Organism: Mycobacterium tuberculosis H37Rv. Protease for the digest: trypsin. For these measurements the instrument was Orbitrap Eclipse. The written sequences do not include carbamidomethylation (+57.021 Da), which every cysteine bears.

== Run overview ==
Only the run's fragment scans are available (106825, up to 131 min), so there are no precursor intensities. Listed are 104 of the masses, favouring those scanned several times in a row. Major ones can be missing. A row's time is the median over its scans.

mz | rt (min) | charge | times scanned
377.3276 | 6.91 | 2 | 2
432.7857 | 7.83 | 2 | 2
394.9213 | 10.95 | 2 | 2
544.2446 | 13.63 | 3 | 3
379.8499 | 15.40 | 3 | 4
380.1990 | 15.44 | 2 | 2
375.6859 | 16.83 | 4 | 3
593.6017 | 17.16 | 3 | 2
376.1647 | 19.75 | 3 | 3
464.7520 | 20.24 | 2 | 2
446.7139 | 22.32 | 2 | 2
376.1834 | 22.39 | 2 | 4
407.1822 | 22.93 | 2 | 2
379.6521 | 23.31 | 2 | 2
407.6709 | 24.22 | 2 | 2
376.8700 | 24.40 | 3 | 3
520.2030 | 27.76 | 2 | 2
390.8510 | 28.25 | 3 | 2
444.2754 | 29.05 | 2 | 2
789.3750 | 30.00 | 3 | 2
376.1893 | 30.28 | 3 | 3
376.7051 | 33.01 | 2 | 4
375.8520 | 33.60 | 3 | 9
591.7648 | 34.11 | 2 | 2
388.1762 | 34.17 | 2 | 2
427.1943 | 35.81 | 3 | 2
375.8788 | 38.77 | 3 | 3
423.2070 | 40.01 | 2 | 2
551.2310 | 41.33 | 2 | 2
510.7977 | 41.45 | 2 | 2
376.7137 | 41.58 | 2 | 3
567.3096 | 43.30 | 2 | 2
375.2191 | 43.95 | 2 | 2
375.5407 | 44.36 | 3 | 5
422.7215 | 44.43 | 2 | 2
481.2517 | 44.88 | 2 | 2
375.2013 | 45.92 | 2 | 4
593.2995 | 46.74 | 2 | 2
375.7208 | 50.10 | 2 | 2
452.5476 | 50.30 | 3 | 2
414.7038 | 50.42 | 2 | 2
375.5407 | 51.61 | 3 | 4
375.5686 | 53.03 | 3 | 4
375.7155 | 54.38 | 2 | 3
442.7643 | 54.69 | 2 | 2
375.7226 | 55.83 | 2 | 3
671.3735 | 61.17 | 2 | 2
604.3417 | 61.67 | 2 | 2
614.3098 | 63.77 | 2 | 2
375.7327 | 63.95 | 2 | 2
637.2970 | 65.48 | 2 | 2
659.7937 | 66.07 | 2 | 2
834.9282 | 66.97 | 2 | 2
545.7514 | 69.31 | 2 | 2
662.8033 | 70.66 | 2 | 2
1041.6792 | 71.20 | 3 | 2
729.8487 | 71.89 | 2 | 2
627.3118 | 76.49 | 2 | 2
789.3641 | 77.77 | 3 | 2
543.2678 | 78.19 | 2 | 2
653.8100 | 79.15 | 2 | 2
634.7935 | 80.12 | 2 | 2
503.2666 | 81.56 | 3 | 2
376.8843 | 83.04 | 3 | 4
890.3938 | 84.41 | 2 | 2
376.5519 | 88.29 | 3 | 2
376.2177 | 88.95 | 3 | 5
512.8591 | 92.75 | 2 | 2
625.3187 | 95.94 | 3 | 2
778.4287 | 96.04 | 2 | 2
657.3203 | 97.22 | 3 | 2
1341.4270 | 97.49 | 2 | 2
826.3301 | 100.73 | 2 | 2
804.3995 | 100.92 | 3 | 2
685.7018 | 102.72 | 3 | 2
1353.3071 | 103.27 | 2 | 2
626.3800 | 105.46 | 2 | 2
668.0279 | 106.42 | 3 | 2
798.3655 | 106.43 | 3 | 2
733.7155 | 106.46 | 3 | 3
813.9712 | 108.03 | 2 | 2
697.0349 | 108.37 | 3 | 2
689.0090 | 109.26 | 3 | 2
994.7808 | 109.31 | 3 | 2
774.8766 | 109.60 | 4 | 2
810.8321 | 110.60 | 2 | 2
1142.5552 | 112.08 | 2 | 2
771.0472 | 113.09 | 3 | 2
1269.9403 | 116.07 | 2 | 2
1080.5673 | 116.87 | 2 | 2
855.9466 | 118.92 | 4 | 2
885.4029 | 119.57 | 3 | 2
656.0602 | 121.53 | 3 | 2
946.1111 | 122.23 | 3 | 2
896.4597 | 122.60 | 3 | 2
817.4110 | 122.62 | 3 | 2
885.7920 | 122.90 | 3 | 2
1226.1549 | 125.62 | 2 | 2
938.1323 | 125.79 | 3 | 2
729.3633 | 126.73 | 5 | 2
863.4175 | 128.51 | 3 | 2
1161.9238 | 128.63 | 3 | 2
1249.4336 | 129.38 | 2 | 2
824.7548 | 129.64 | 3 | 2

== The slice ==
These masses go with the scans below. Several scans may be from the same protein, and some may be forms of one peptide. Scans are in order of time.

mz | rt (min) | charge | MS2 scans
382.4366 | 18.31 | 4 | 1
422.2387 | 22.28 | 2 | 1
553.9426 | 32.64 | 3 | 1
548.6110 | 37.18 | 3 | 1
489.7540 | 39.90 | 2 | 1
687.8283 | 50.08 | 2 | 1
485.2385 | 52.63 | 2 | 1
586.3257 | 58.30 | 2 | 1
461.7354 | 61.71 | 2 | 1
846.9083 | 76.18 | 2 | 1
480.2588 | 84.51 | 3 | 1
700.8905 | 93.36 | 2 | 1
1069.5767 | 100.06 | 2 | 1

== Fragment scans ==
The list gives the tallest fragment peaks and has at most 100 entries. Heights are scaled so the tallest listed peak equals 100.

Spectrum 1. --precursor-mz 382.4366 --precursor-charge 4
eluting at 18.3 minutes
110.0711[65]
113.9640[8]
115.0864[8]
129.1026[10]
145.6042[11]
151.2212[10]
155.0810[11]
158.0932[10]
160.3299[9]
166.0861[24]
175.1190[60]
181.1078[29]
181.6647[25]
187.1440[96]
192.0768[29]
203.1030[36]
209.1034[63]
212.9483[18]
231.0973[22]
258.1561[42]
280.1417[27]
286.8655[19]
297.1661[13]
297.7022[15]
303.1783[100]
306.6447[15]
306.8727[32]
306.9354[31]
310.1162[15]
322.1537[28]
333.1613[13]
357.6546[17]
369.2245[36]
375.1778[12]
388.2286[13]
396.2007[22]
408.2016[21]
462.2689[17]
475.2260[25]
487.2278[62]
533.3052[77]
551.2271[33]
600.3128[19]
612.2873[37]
Candidate peptides:
#1 AHAQADLAHHGDQR (firm)
Protein: Cobalamin biosynthesis protein CobN (cobN, O53498)
Peak labels:
* 175.1190 = y1
* 303.1783 = y2
* 475.2260 = y4
* 612.2873 = y5
* 306.6447 = y5^2
* 375.1778 = y6^2
* 209.1034 = b2
* 280.1417 = b3
* 408.2016 = b4
* 158.0932 = y1-NH3
* 181.1078 = a2
* 310.1162 = internal HGD
* 110.0711 = imm. H

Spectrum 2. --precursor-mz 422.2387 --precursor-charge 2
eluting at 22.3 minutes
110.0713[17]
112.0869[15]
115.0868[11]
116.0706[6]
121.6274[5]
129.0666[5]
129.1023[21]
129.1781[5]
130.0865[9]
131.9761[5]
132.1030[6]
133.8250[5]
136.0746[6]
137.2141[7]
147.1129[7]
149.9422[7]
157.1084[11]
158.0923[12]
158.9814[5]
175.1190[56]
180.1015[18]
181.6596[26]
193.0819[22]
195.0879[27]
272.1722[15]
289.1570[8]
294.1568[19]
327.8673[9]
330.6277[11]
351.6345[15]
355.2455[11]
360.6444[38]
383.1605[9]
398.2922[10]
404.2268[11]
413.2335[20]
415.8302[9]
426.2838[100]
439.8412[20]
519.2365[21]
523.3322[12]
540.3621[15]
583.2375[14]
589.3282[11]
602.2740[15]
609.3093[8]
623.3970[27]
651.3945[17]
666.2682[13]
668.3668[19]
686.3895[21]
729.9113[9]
Candidate peptides:
#1 RVVAPQSS (good)
Protein: Uncharacterized protein Rv2197c (Rv2197c, P9WLI9)
Peak labels:
* 193.0819 = y2
* 355.2455 = b3
* 426.2838 = b4
* 523.3322 = b5
* 651.3945 = b6
* 623.3970 = a6
* 413.2335 = prec-H2O^2
* 112.0869 = imm. R-NH3

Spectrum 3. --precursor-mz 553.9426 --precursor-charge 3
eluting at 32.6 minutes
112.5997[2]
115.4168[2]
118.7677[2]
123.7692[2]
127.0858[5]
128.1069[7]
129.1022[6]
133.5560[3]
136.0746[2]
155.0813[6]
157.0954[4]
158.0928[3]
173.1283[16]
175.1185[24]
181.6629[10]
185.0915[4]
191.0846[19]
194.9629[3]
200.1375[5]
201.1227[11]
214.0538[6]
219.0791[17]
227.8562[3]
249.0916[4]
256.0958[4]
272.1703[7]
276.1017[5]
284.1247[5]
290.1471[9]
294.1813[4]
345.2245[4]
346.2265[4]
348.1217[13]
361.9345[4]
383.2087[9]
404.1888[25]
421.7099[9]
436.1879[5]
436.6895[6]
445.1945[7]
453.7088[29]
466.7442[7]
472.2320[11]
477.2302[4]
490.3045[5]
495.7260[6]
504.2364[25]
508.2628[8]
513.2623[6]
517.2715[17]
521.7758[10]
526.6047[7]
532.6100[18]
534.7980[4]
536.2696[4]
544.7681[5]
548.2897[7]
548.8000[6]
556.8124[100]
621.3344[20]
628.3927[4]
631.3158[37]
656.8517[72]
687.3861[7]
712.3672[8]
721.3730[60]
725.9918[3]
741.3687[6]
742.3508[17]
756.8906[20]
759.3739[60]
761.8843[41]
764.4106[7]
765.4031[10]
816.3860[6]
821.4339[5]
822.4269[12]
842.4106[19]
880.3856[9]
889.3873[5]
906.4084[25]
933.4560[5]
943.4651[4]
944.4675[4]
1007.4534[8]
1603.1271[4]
Candidate peptides:
#1 M[+15.9949]AEAEPATRPTGASVR (good)
Protein: Uncharacterized protein Rv2197c (Rv2197c, P9WLI9)
Peak labels:
* 175.1185 = y1
* 556.8124 = y11^2
* 621.3344 = y12^2
* 656.8517 = y13^2
* 721.3730 = y14^2
* 756.8906 = y15^2
* 219.0791 = b2
* 348.1217 = b3
* 158.0928 = y1-NH3
* 712.3672 = y14-H2O^2
* 155.0813 = b2-CH4SO
* 284.1247 = b3-CH4SO
* 191.0846 = a2
* 532.6100 = prec-CH4SO^3
Looks chimeric with: VTM[+15.9949]QNLNDR [z=2] - b2 201.1227, y2 290.1471, y3 404.1888, y4 517.2715, y5 631.3158, y6 759.3739, y7 906.4084, y8 1007.4534

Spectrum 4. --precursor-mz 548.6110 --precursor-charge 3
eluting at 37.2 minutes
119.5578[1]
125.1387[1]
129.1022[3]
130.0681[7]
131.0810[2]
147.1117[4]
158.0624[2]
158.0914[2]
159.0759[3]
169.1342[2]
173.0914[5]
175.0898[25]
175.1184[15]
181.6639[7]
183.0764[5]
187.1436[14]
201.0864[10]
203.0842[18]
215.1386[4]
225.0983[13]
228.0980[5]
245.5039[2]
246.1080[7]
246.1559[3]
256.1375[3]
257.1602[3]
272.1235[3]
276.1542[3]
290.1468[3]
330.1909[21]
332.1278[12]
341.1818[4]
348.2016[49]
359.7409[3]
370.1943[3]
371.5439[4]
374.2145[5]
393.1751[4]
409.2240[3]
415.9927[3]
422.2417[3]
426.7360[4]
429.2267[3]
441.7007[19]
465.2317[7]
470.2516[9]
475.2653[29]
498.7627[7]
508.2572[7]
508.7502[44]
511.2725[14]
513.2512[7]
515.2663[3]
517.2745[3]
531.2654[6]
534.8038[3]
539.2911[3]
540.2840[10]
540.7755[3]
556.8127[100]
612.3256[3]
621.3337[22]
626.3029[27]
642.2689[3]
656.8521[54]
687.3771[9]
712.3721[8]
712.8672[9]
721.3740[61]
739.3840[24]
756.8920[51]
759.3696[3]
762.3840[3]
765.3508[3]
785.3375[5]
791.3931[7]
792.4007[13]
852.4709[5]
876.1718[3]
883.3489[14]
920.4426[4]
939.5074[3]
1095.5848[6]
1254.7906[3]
Compared with scan 3, the neutral mass is about 15.99 Da lighter. Shared peaks include that scan's y1, y11^2, y12^2, y13^2, y14^2 and y15^2. Shifted by that mass: scan 3's b2 to 203.0842, b3 to 332.1278.
Candidate peptides:
#1 MAEAEPATRPTGASVR (firm)
Protein: Uncharacterized protein Rv2197c (Rv2197c, P9WLI9)
Peak labels:
* 175.1184 = y1
* 687.3771 = y7
* 422.2417 = y8^2
* 556.8127 = y11^2
* 621.3337 = y12^2
* 656.8521 = y13^2
* 721.3740 = y14^2
* 756.8920 = y15^2
* 203.0842 = b2
* 332.1278 = b3
* 158.0914 = y1-NH3
* 257.1602 = y2-NH3
* 1095.5848 = y11-NH3
* 612.3256 = y12-H2O^2
* 712.3721 = y14-H2O^2
* 712.8672 = y14-NH3^2
* 175.0898 = a2
* 173.0914 = internal AT
* 183.0764 = internal AE-H2O
* 201.0864 = internal AE
* 272.1235 = internal AEA
Looks chimeric with: TGSLLDHAQR [z=2] - b2 159.0759, b3 246.1080, y3 374.2145, y4 511.2725, y5 626.3029, y6 739.3840, y7 852.4709

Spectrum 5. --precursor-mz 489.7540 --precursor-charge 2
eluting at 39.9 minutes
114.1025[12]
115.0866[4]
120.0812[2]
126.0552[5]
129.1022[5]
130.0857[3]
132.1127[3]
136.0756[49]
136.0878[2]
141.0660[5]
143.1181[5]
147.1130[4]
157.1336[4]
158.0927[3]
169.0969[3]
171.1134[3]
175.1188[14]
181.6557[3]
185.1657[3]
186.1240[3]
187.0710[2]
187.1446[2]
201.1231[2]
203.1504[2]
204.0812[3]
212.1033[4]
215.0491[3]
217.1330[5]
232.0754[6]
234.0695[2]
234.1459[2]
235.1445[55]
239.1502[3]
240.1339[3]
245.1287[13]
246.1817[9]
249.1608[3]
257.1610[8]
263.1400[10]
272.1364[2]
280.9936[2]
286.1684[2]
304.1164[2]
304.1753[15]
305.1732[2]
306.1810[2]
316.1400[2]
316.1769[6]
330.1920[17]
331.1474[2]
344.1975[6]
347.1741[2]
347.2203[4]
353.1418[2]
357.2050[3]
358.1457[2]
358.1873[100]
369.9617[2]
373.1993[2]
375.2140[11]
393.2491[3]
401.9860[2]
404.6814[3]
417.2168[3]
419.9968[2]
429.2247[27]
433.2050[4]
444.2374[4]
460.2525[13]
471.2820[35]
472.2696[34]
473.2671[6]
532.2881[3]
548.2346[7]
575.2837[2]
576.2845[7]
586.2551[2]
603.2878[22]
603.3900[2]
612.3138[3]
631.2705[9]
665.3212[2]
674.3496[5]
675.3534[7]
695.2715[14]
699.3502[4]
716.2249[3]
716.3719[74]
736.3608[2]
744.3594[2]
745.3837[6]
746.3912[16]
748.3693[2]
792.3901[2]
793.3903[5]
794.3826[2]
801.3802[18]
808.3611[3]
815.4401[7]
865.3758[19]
Candidate peptides:
#1 YVLDAQNR (firm)
Protein: Cobalamin biosynthesis protein CobN (cobN, O53498)
Peak labels:
* 175.1188 = y1
* 603.2878 = y5
* 716.3719 = y6
* 815.4401 = y7
* 263.1400 = b2
* 158.0927 = y1-NH3
* 272.1364 = y2-NH3
* 586.2551 = y5-NH3
* 699.3502 = y6-NH3
* 245.1287 = b2-H2O
* 235.1445 = a2
* 136.0756 = imm. Y
Looks chimeric with: ACAVDIGDR [z=2] - b2 232.0754, y4 460.2525, y5 575.2837, y6 674.3496, y7 745.3837

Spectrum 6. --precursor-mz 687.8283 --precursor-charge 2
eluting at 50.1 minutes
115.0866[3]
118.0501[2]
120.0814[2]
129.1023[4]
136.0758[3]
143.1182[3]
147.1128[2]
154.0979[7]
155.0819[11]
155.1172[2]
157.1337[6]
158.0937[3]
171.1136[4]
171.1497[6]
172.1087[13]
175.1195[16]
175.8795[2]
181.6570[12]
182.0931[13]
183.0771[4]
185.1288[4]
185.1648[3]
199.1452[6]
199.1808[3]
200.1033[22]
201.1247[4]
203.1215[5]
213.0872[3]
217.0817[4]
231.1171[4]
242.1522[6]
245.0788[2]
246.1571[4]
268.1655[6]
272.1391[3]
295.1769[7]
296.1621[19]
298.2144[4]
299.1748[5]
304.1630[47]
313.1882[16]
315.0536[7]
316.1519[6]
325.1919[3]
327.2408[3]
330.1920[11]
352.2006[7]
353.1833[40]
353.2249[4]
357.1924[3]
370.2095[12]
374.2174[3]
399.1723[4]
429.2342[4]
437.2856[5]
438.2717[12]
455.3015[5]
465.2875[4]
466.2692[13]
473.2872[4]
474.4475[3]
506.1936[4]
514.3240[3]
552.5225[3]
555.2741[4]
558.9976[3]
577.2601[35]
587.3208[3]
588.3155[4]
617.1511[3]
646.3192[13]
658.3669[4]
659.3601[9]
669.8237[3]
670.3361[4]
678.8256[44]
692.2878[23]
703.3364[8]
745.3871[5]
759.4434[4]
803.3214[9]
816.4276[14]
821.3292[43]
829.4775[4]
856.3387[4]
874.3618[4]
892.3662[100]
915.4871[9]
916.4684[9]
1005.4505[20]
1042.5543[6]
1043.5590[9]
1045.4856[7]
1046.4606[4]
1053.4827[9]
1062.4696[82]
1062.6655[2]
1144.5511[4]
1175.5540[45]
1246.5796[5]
Candidate peptides:
#1 QALGLAEDGTDER (firm)
Protein: Cobalamin biosynthesis protein CobN (cobN, O53498)
Peak labels:
* 175.1195 = y1
* 304.1630 = y2
* 577.2601 = y5
* 692.2878 = y6
* 821.3292 = y7
* 892.3662 = y8
* 1005.4505 = y9
* 1062.4696 = y10
* 1175.5540 = y11
* 200.1033 = b2
* 313.1882 = b3
* 370.2095 = b4
* 158.0937 = y1-NH3
* 803.3214 = y7-H2O
* 874.3618 = y8-H2O
* 182.0931 = b2-H2O
* 183.0771 = b2-NH3
* 295.1769 = b3-H2O
* 296.1621 = b3-NH3
* 352.2006 = b4-H2O
* 353.1833 = b4-NH3
* 465.2875 = b5-H2O
* 466.2692 = b5-NH3
* 1053.4827 = b11-H2O
* 172.1087 = a2
* 678.8256 = prec-H2O^2
* 143.1182 = internal LG-CO
* 157.1337 = internal AL-CO
* 171.1136 = internal LG
* 185.1288 = internal AL
* 217.0817 = internal TD
* 242.1522 = internal ALG
* 245.0788 = internal ED

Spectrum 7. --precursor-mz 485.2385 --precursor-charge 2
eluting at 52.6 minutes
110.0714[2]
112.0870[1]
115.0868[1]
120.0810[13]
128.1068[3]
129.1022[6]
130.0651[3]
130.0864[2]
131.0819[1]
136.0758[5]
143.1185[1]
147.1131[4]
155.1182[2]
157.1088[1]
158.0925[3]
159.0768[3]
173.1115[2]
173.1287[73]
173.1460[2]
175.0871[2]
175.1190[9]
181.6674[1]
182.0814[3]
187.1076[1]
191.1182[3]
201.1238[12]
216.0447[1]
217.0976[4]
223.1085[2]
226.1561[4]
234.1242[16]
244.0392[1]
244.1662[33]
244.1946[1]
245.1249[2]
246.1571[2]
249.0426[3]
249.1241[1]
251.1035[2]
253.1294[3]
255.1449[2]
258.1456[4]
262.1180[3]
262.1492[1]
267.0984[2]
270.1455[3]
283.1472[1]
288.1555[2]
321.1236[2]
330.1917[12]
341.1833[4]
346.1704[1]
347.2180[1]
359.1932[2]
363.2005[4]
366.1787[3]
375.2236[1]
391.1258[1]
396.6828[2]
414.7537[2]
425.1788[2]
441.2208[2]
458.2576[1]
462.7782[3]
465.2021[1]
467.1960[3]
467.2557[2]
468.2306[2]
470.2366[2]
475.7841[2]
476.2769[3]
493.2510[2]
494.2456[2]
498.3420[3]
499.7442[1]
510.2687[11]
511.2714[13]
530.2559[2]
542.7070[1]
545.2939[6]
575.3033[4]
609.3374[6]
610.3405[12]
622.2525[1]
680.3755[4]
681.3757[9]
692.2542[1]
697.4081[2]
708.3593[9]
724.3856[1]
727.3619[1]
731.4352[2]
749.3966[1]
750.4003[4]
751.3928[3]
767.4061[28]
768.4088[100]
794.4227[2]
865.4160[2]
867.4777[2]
Candidate peptides:
#1 NFYSVDPK (firm)
Protein: Cobalamin biosynthesis protein CobN (cobN, O53498)
Peak labels:
* 147.1131 = y1
* 244.1662 = y2
* 359.1932 = y3
* 458.2576 = y4
* 545.2939 = y5
* 708.3593 = y6
* 262.1180 = b2
* 425.1788 = b3
* 129.1022 = y1-H2O
* 130.0864 = y1-NH3
* 226.1561 = y2-H2O
* 341.1833 = y3-H2O
* 346.1704 = y6-NH3^2
* 234.1242 = a2
* 120.0810 = imm. F
* 136.0758 = imm. Y
Looks chimeric with: TVSAVFTSR [z=2] - y1 175.1190, b2 201.1238, y2 262.1492, b3 288.1555, y3 363.2005, y4 510.2687, y5 609.3374, y6 680.3755, y7 767.4061

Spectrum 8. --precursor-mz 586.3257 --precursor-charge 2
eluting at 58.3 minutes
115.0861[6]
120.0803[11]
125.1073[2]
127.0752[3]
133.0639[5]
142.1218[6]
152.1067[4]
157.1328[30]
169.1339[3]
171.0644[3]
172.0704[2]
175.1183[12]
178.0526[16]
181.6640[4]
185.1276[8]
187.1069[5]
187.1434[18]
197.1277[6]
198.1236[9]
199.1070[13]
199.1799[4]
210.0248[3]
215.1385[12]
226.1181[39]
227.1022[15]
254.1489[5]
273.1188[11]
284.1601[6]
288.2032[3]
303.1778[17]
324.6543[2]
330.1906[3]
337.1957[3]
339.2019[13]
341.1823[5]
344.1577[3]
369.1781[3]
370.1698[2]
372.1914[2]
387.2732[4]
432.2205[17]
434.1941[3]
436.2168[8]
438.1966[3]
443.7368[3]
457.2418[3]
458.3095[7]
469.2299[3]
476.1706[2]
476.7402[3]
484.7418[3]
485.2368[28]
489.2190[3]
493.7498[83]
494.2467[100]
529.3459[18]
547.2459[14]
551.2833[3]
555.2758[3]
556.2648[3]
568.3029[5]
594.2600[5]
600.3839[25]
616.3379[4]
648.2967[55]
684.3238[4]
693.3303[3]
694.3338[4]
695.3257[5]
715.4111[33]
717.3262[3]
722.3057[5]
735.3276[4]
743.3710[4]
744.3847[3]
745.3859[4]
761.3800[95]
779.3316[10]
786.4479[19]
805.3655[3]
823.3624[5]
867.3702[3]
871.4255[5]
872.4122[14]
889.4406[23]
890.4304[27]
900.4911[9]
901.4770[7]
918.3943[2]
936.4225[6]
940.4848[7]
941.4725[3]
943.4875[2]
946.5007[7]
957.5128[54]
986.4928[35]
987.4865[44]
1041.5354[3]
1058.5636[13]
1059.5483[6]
Candidate peptides:
#1 LTGNADAAAVLR (firm)
Protein: Cobalamin biosynthesis protein CobN (cobN, O53498)
Peak labels:
* 175.1183 = y1
* 288.2032 = y2
* 387.2732 = y3
* 458.3095 = y4
* 529.3459 = y5
* 600.3839 = y6
* 715.4111 = y7
* 786.4479 = y8
* 900.4911 = y9
* 957.5128 = y10
* 1058.5636 = y11
* 215.1385 = b2
* 457.2418 = b5
* 940.4848 = y10-NH3
* 1041.5354 = y11-NH3
* 197.1277 = b2-H2O
* 254.1489 = b3-H2O
* 369.1781 = b4-NH3
* 187.1434 = a2
* 273.1188 = internal TGN
* 344.1577 = internal TGNA
Looks chimeric with: ALPQLTDEQR [z=2] - b2 185.1276, y2 303.1778, y3 432.2205, y4 547.2459, y5 648.2967, y6 761.3800, y7 889.4406, y8 986.4928

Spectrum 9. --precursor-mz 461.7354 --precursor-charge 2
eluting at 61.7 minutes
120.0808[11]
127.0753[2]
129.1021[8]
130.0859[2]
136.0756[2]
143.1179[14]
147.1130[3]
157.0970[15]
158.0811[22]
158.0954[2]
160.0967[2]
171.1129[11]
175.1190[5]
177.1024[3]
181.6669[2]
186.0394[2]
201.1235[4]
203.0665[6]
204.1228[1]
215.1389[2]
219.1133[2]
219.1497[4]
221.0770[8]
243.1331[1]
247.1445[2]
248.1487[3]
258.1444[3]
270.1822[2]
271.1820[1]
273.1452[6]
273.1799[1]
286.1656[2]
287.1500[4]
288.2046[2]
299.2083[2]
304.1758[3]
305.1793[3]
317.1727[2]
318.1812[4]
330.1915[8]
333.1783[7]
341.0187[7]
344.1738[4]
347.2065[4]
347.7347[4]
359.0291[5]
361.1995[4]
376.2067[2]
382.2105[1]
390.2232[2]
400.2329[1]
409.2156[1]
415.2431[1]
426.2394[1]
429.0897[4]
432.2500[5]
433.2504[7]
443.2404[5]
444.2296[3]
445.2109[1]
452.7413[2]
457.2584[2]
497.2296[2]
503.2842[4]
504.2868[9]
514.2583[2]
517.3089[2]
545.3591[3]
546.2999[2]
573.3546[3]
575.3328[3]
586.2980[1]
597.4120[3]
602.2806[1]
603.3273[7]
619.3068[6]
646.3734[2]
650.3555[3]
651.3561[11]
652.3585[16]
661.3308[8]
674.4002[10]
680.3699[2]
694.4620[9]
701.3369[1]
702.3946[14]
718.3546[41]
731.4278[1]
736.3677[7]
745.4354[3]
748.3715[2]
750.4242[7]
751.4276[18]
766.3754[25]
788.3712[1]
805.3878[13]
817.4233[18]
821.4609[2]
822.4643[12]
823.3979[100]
Candidate peptides:
#1 VGFRLEDS (firm)
Protein: Conserved protein (Rv1498A, I6XY36)
Peak labels:
* 221.0770 = y2
* 619.3068 = y5
* 766.3754 = y6
* 823.3979 = y7
* 157.0970 = b2
* 573.3546 = b5
* 702.3946 = b6
* 817.4233 = b7
* 409.2156 = b7^2
* 203.0665 = y2-H2O
* 602.2806 = y5-NH3
* 748.3715 = y6-H2O
* 805.3878 = y7-H2O
* 443.2404 = b4-NH3
* 129.1021 = a2
* 545.3591 = a5
* 674.4002 = a6
* 361.1995 = internal GFR
* 120.0808 = imm. F
Looks chimeric with: VAVFAVGEK [z=2] - y1 147.1130, b2 171.1129, b3 270.1822, y3 333.1783, y4 432.2500, y5 503.2842, y6 650.3555

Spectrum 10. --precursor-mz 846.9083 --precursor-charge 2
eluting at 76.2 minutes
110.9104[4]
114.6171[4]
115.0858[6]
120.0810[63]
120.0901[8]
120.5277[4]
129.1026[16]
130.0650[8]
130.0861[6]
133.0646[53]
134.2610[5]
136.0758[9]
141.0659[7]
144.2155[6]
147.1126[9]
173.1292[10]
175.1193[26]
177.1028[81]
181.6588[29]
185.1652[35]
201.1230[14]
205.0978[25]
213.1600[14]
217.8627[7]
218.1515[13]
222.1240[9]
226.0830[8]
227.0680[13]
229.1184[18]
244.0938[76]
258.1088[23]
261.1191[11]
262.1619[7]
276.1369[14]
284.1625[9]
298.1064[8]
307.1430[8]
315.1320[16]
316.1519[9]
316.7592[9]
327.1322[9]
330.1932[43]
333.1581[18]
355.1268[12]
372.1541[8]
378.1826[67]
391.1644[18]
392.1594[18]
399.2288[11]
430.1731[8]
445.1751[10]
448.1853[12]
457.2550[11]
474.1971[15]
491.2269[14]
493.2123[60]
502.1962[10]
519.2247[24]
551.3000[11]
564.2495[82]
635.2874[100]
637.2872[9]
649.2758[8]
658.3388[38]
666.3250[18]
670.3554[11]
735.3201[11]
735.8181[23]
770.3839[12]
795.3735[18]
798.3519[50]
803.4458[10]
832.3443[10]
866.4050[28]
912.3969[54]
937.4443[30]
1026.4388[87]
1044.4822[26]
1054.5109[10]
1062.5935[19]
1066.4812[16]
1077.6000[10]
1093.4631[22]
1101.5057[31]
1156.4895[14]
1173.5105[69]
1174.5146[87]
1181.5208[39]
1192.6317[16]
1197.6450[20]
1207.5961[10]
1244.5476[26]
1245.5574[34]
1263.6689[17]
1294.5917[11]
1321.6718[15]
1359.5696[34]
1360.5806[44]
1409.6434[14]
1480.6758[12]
Candidate peptides:
#1 LVADLDEAAEDNYVR (good)
Protein: Cobalamin biosynthesis protein CobN (cobN, O53498)
Peak labels:
* 175.1193 = y1
* 551.3000 = y4
* 666.3250 = y5
* 795.3735 = y6
* 866.4050 = y7
* 937.4443 = y8
* 1066.4812 = y9
* 1181.5208 = y10
* 1294.5917 = y11
* 1409.6434 = y12
* 1480.6758 = y13
* 213.1600 = b2
* 399.2288 = b4
* 185.1652 = a2
* 136.0758 = imm. Y
Looks chimeric with: GFQDAFNNYAADCAK [z=2] - y1 147.1126, b2 205.0978, y2 218.1515, b3 333.1581, y3 378.1826, b4 448.1853, y4 493.2123, b5 519.2247, y5 564.2495, y6 635.2874, y7 798.3519, y8 912.3969, y9 1026.4388, y10 1173.5105, y11 1244.5476, y12 1359.5696

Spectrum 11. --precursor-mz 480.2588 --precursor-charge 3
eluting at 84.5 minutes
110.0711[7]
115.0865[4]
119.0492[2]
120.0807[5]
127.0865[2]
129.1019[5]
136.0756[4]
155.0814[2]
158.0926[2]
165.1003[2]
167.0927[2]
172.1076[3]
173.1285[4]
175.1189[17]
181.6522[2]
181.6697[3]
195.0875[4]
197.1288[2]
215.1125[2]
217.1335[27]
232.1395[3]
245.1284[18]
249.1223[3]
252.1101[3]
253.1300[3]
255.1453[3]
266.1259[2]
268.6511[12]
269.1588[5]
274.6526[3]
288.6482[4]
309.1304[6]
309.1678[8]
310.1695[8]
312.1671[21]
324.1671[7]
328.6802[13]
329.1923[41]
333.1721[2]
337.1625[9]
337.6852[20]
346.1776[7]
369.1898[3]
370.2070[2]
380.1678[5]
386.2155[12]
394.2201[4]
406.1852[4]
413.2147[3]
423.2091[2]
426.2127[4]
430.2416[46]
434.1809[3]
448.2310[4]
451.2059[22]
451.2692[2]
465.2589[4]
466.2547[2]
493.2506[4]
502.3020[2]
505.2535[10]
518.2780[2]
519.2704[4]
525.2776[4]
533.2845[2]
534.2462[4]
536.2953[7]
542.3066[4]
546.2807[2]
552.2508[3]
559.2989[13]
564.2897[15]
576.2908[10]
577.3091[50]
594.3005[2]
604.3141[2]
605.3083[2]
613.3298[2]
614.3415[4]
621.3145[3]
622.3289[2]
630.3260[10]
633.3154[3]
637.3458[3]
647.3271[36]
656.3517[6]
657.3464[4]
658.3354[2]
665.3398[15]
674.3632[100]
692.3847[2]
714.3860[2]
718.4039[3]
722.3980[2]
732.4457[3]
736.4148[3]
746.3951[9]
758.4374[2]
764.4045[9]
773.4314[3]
Candidate peptides:
#1 AAGHNITVPFTPGR selected as M+1 (good)
Protein: Catalase-peroxidase (katG, P9WIE5)
Peak labels:
* 175.1189 = y1
* 232.1395 = y2
* 329.1923 = y3
* 165.1003 = y3^2
* 430.2416 = y4
* 577.3091 = y5
* 674.3632 = y6
* 337.6852 = y6^2
* 773.4314 = y7
* 337.1625 = b4
* 451.2059 = b5
* 564.2897 = b6
* 665.3398 = b7
* 333.1721 = b7^2
* 764.4045 = b8
* 158.0926 = y1-NH3
* 215.1125 = y2-NH3
* 312.1671 = y3-NH3
* 413.2147 = y4-NH3
* 559.2989 = y5-H2O
* 656.3517 = y6-H2O
* 328.6802 = y6-H2O^2
* 542.3066 = y10-H2O^2
* 434.1809 = b5-NH3
* 546.2807 = b6-H2O
* 647.3271 = b7-H2O
* 324.1671 = b7-H2O^2
* 746.3951 = b8-H2O
* 115.0865 = a2
* 172.1076 = a3
* 309.1678 = a4
* 423.2091 = a5
* 536.2953 = a6
* 637.3458 = a7
* 736.4148 = a8
* 127.0865 = internal PG-CO
* 155.0814 = internal PG
* 167.0927 = internal GH-CO
* 195.0875 = internal GH
* 197.1288 = internal VP
* 217.1335 = internal PF-CO
* 245.1284 = internal PF
* 249.1223 = internal FT
* 252.1101 = internal HN
* 266.1259 = internal AGH
* 309.1304 = internal GHN
* 346.1776 = internal PFT
* 380.1678 = internal AGHN
* 110.0711 = imm. H
* 120.0807 = imm. F

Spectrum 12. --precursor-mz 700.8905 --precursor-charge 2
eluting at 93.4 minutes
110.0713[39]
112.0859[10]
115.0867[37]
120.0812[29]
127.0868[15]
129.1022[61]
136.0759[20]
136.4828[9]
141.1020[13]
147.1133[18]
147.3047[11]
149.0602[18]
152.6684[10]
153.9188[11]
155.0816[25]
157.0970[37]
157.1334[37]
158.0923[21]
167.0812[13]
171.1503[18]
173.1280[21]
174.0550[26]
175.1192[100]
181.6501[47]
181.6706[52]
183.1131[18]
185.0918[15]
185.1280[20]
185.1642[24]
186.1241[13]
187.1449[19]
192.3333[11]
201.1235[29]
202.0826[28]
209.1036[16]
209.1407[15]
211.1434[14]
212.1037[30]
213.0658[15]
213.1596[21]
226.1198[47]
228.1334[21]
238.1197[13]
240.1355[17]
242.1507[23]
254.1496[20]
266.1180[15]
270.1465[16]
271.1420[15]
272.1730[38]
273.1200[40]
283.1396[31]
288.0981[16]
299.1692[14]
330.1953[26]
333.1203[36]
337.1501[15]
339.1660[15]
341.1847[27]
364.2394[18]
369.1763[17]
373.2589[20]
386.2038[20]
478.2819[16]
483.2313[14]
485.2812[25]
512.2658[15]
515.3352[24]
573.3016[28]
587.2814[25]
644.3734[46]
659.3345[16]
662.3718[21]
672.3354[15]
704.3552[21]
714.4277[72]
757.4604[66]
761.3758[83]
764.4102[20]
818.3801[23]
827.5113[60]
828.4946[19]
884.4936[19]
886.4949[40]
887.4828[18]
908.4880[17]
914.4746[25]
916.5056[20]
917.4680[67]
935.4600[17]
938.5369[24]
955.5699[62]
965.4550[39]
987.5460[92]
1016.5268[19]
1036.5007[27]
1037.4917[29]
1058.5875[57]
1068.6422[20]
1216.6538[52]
Candidate peptides:
#1 LAGTATEIEQVLR (firm)
Protein: Cobalamin biosynthesis protein CobN (cobN, O53498)
Peak labels:
* 175.1192 = y1
* 515.3352 = y4
* 644.3734 = y5
* 757.4604 = y6
* 886.4949 = y7
* 987.5460 = y8
* 1058.5875 = y9
* 1216.6538 = y11
* 185.1280 = b2
* 242.1507 = b3
* 158.0923 = y1-NH3
* 157.1334 = a2
* 112.0859 = imm. R-NH3

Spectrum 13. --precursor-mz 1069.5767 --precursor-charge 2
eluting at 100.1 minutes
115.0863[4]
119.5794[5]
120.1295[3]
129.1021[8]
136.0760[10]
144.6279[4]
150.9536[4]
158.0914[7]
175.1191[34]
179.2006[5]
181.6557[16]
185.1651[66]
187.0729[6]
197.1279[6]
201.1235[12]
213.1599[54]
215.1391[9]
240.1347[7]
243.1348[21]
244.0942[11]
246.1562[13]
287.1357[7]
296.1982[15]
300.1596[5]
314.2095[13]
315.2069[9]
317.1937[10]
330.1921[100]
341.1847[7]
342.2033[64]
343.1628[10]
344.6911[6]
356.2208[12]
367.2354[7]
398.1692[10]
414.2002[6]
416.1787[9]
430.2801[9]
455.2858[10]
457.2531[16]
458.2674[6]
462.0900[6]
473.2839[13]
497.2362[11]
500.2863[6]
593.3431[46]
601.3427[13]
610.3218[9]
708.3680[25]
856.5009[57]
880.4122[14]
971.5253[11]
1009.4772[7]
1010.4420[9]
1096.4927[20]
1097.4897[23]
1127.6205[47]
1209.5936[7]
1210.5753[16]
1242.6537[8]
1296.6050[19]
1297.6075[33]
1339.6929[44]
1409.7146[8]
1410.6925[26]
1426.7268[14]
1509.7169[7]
Candidate peptides:
#1 VIEIVGTSPDGVDAAIQGGLAR (firm)
Protein: Conserved protein (Rv1498A, I6XY36)
Peak labels:
* 175.1191 = y1
* 246.1562 = y2
* 473.2839 = y5
* 601.3427 = y6
* 856.5009 = y9
* 971.5253 = y10
* 1127.6205 = y12
* 1242.6537 = y13
* 1339.6929 = y14
* 1426.7268 = y15
* 213.1599 = b2
* 342.2033 = b3
* 455.2858 = b4
* 158.0914 = y1-NH3
* 1409.7146 = y15-NH3
* 185.1651 = a2
* 314.2095 = a3
* 187.0729 = internal DA
* 215.1391 = internal IE-CO
* 243.1348 = internal IE
* 343.1628 = internal GTSP
* 356.2208 = internal IEI
Looks chimeric with: LVTAGGEVLSLSEGDDYLAAR [z=2] - y3 317.1937, y4 430.2801, y5 593.3431, y6 708.3680, y8 880.4122, y10 1096.4927, y12 1296.6050

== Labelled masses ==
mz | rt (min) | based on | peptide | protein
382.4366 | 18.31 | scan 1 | AHAQADLAHHGDQR | cobN
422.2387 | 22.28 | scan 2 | RVVAPQSS | Rv2197c
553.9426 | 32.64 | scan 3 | M[+15.9949]AEAEPATRPTGASVR | Rv2197c
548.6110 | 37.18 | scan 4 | MAEAEPATRPTGASVR | Rv2197c
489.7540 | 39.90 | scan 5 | YVLDAQNR | cobN
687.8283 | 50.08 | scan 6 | QALGLAEDGTDER | cobN
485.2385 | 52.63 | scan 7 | NFYSVDPK | cobN
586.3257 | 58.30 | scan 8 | LTGNADAAAVLR | cobN
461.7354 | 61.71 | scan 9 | VGFRLEDS | Conserved protein (I6XY36)
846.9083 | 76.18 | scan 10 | LVADLDEAAEDNYVR | cobN
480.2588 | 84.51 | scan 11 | AAGHNITVPFTPGR selected as M+1 | katG
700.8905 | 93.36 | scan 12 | LAGTATEIEQVLR | cobN
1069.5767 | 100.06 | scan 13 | VIEIVGTSPDGVDAAIQGGLAR | Conserved protein (I6XY36)

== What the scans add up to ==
- Scans 1, 5, 6, 7, 8, 10 and 12: 7 peptides of Cobalamin biosynthesis protein CobN (cobN, O53498). These scans cover residues 702-714, 744-755, 765-777, 805-812, 925-953 and 1136-1143 of its 1194 residues.
- Scans 2, 3 and 4: 2 peptides of Uncharacterized protein Rv2197c (Rv2197c, P9WLI9). These scans cover residues 90-105 and 207-214 of its 214 residues.
- Scans 9 and 13: 2 peptides of Conserved protein (Rv1498A, I6XY36). These scans cover residues 8-29 and 63-70 of its 70 residues.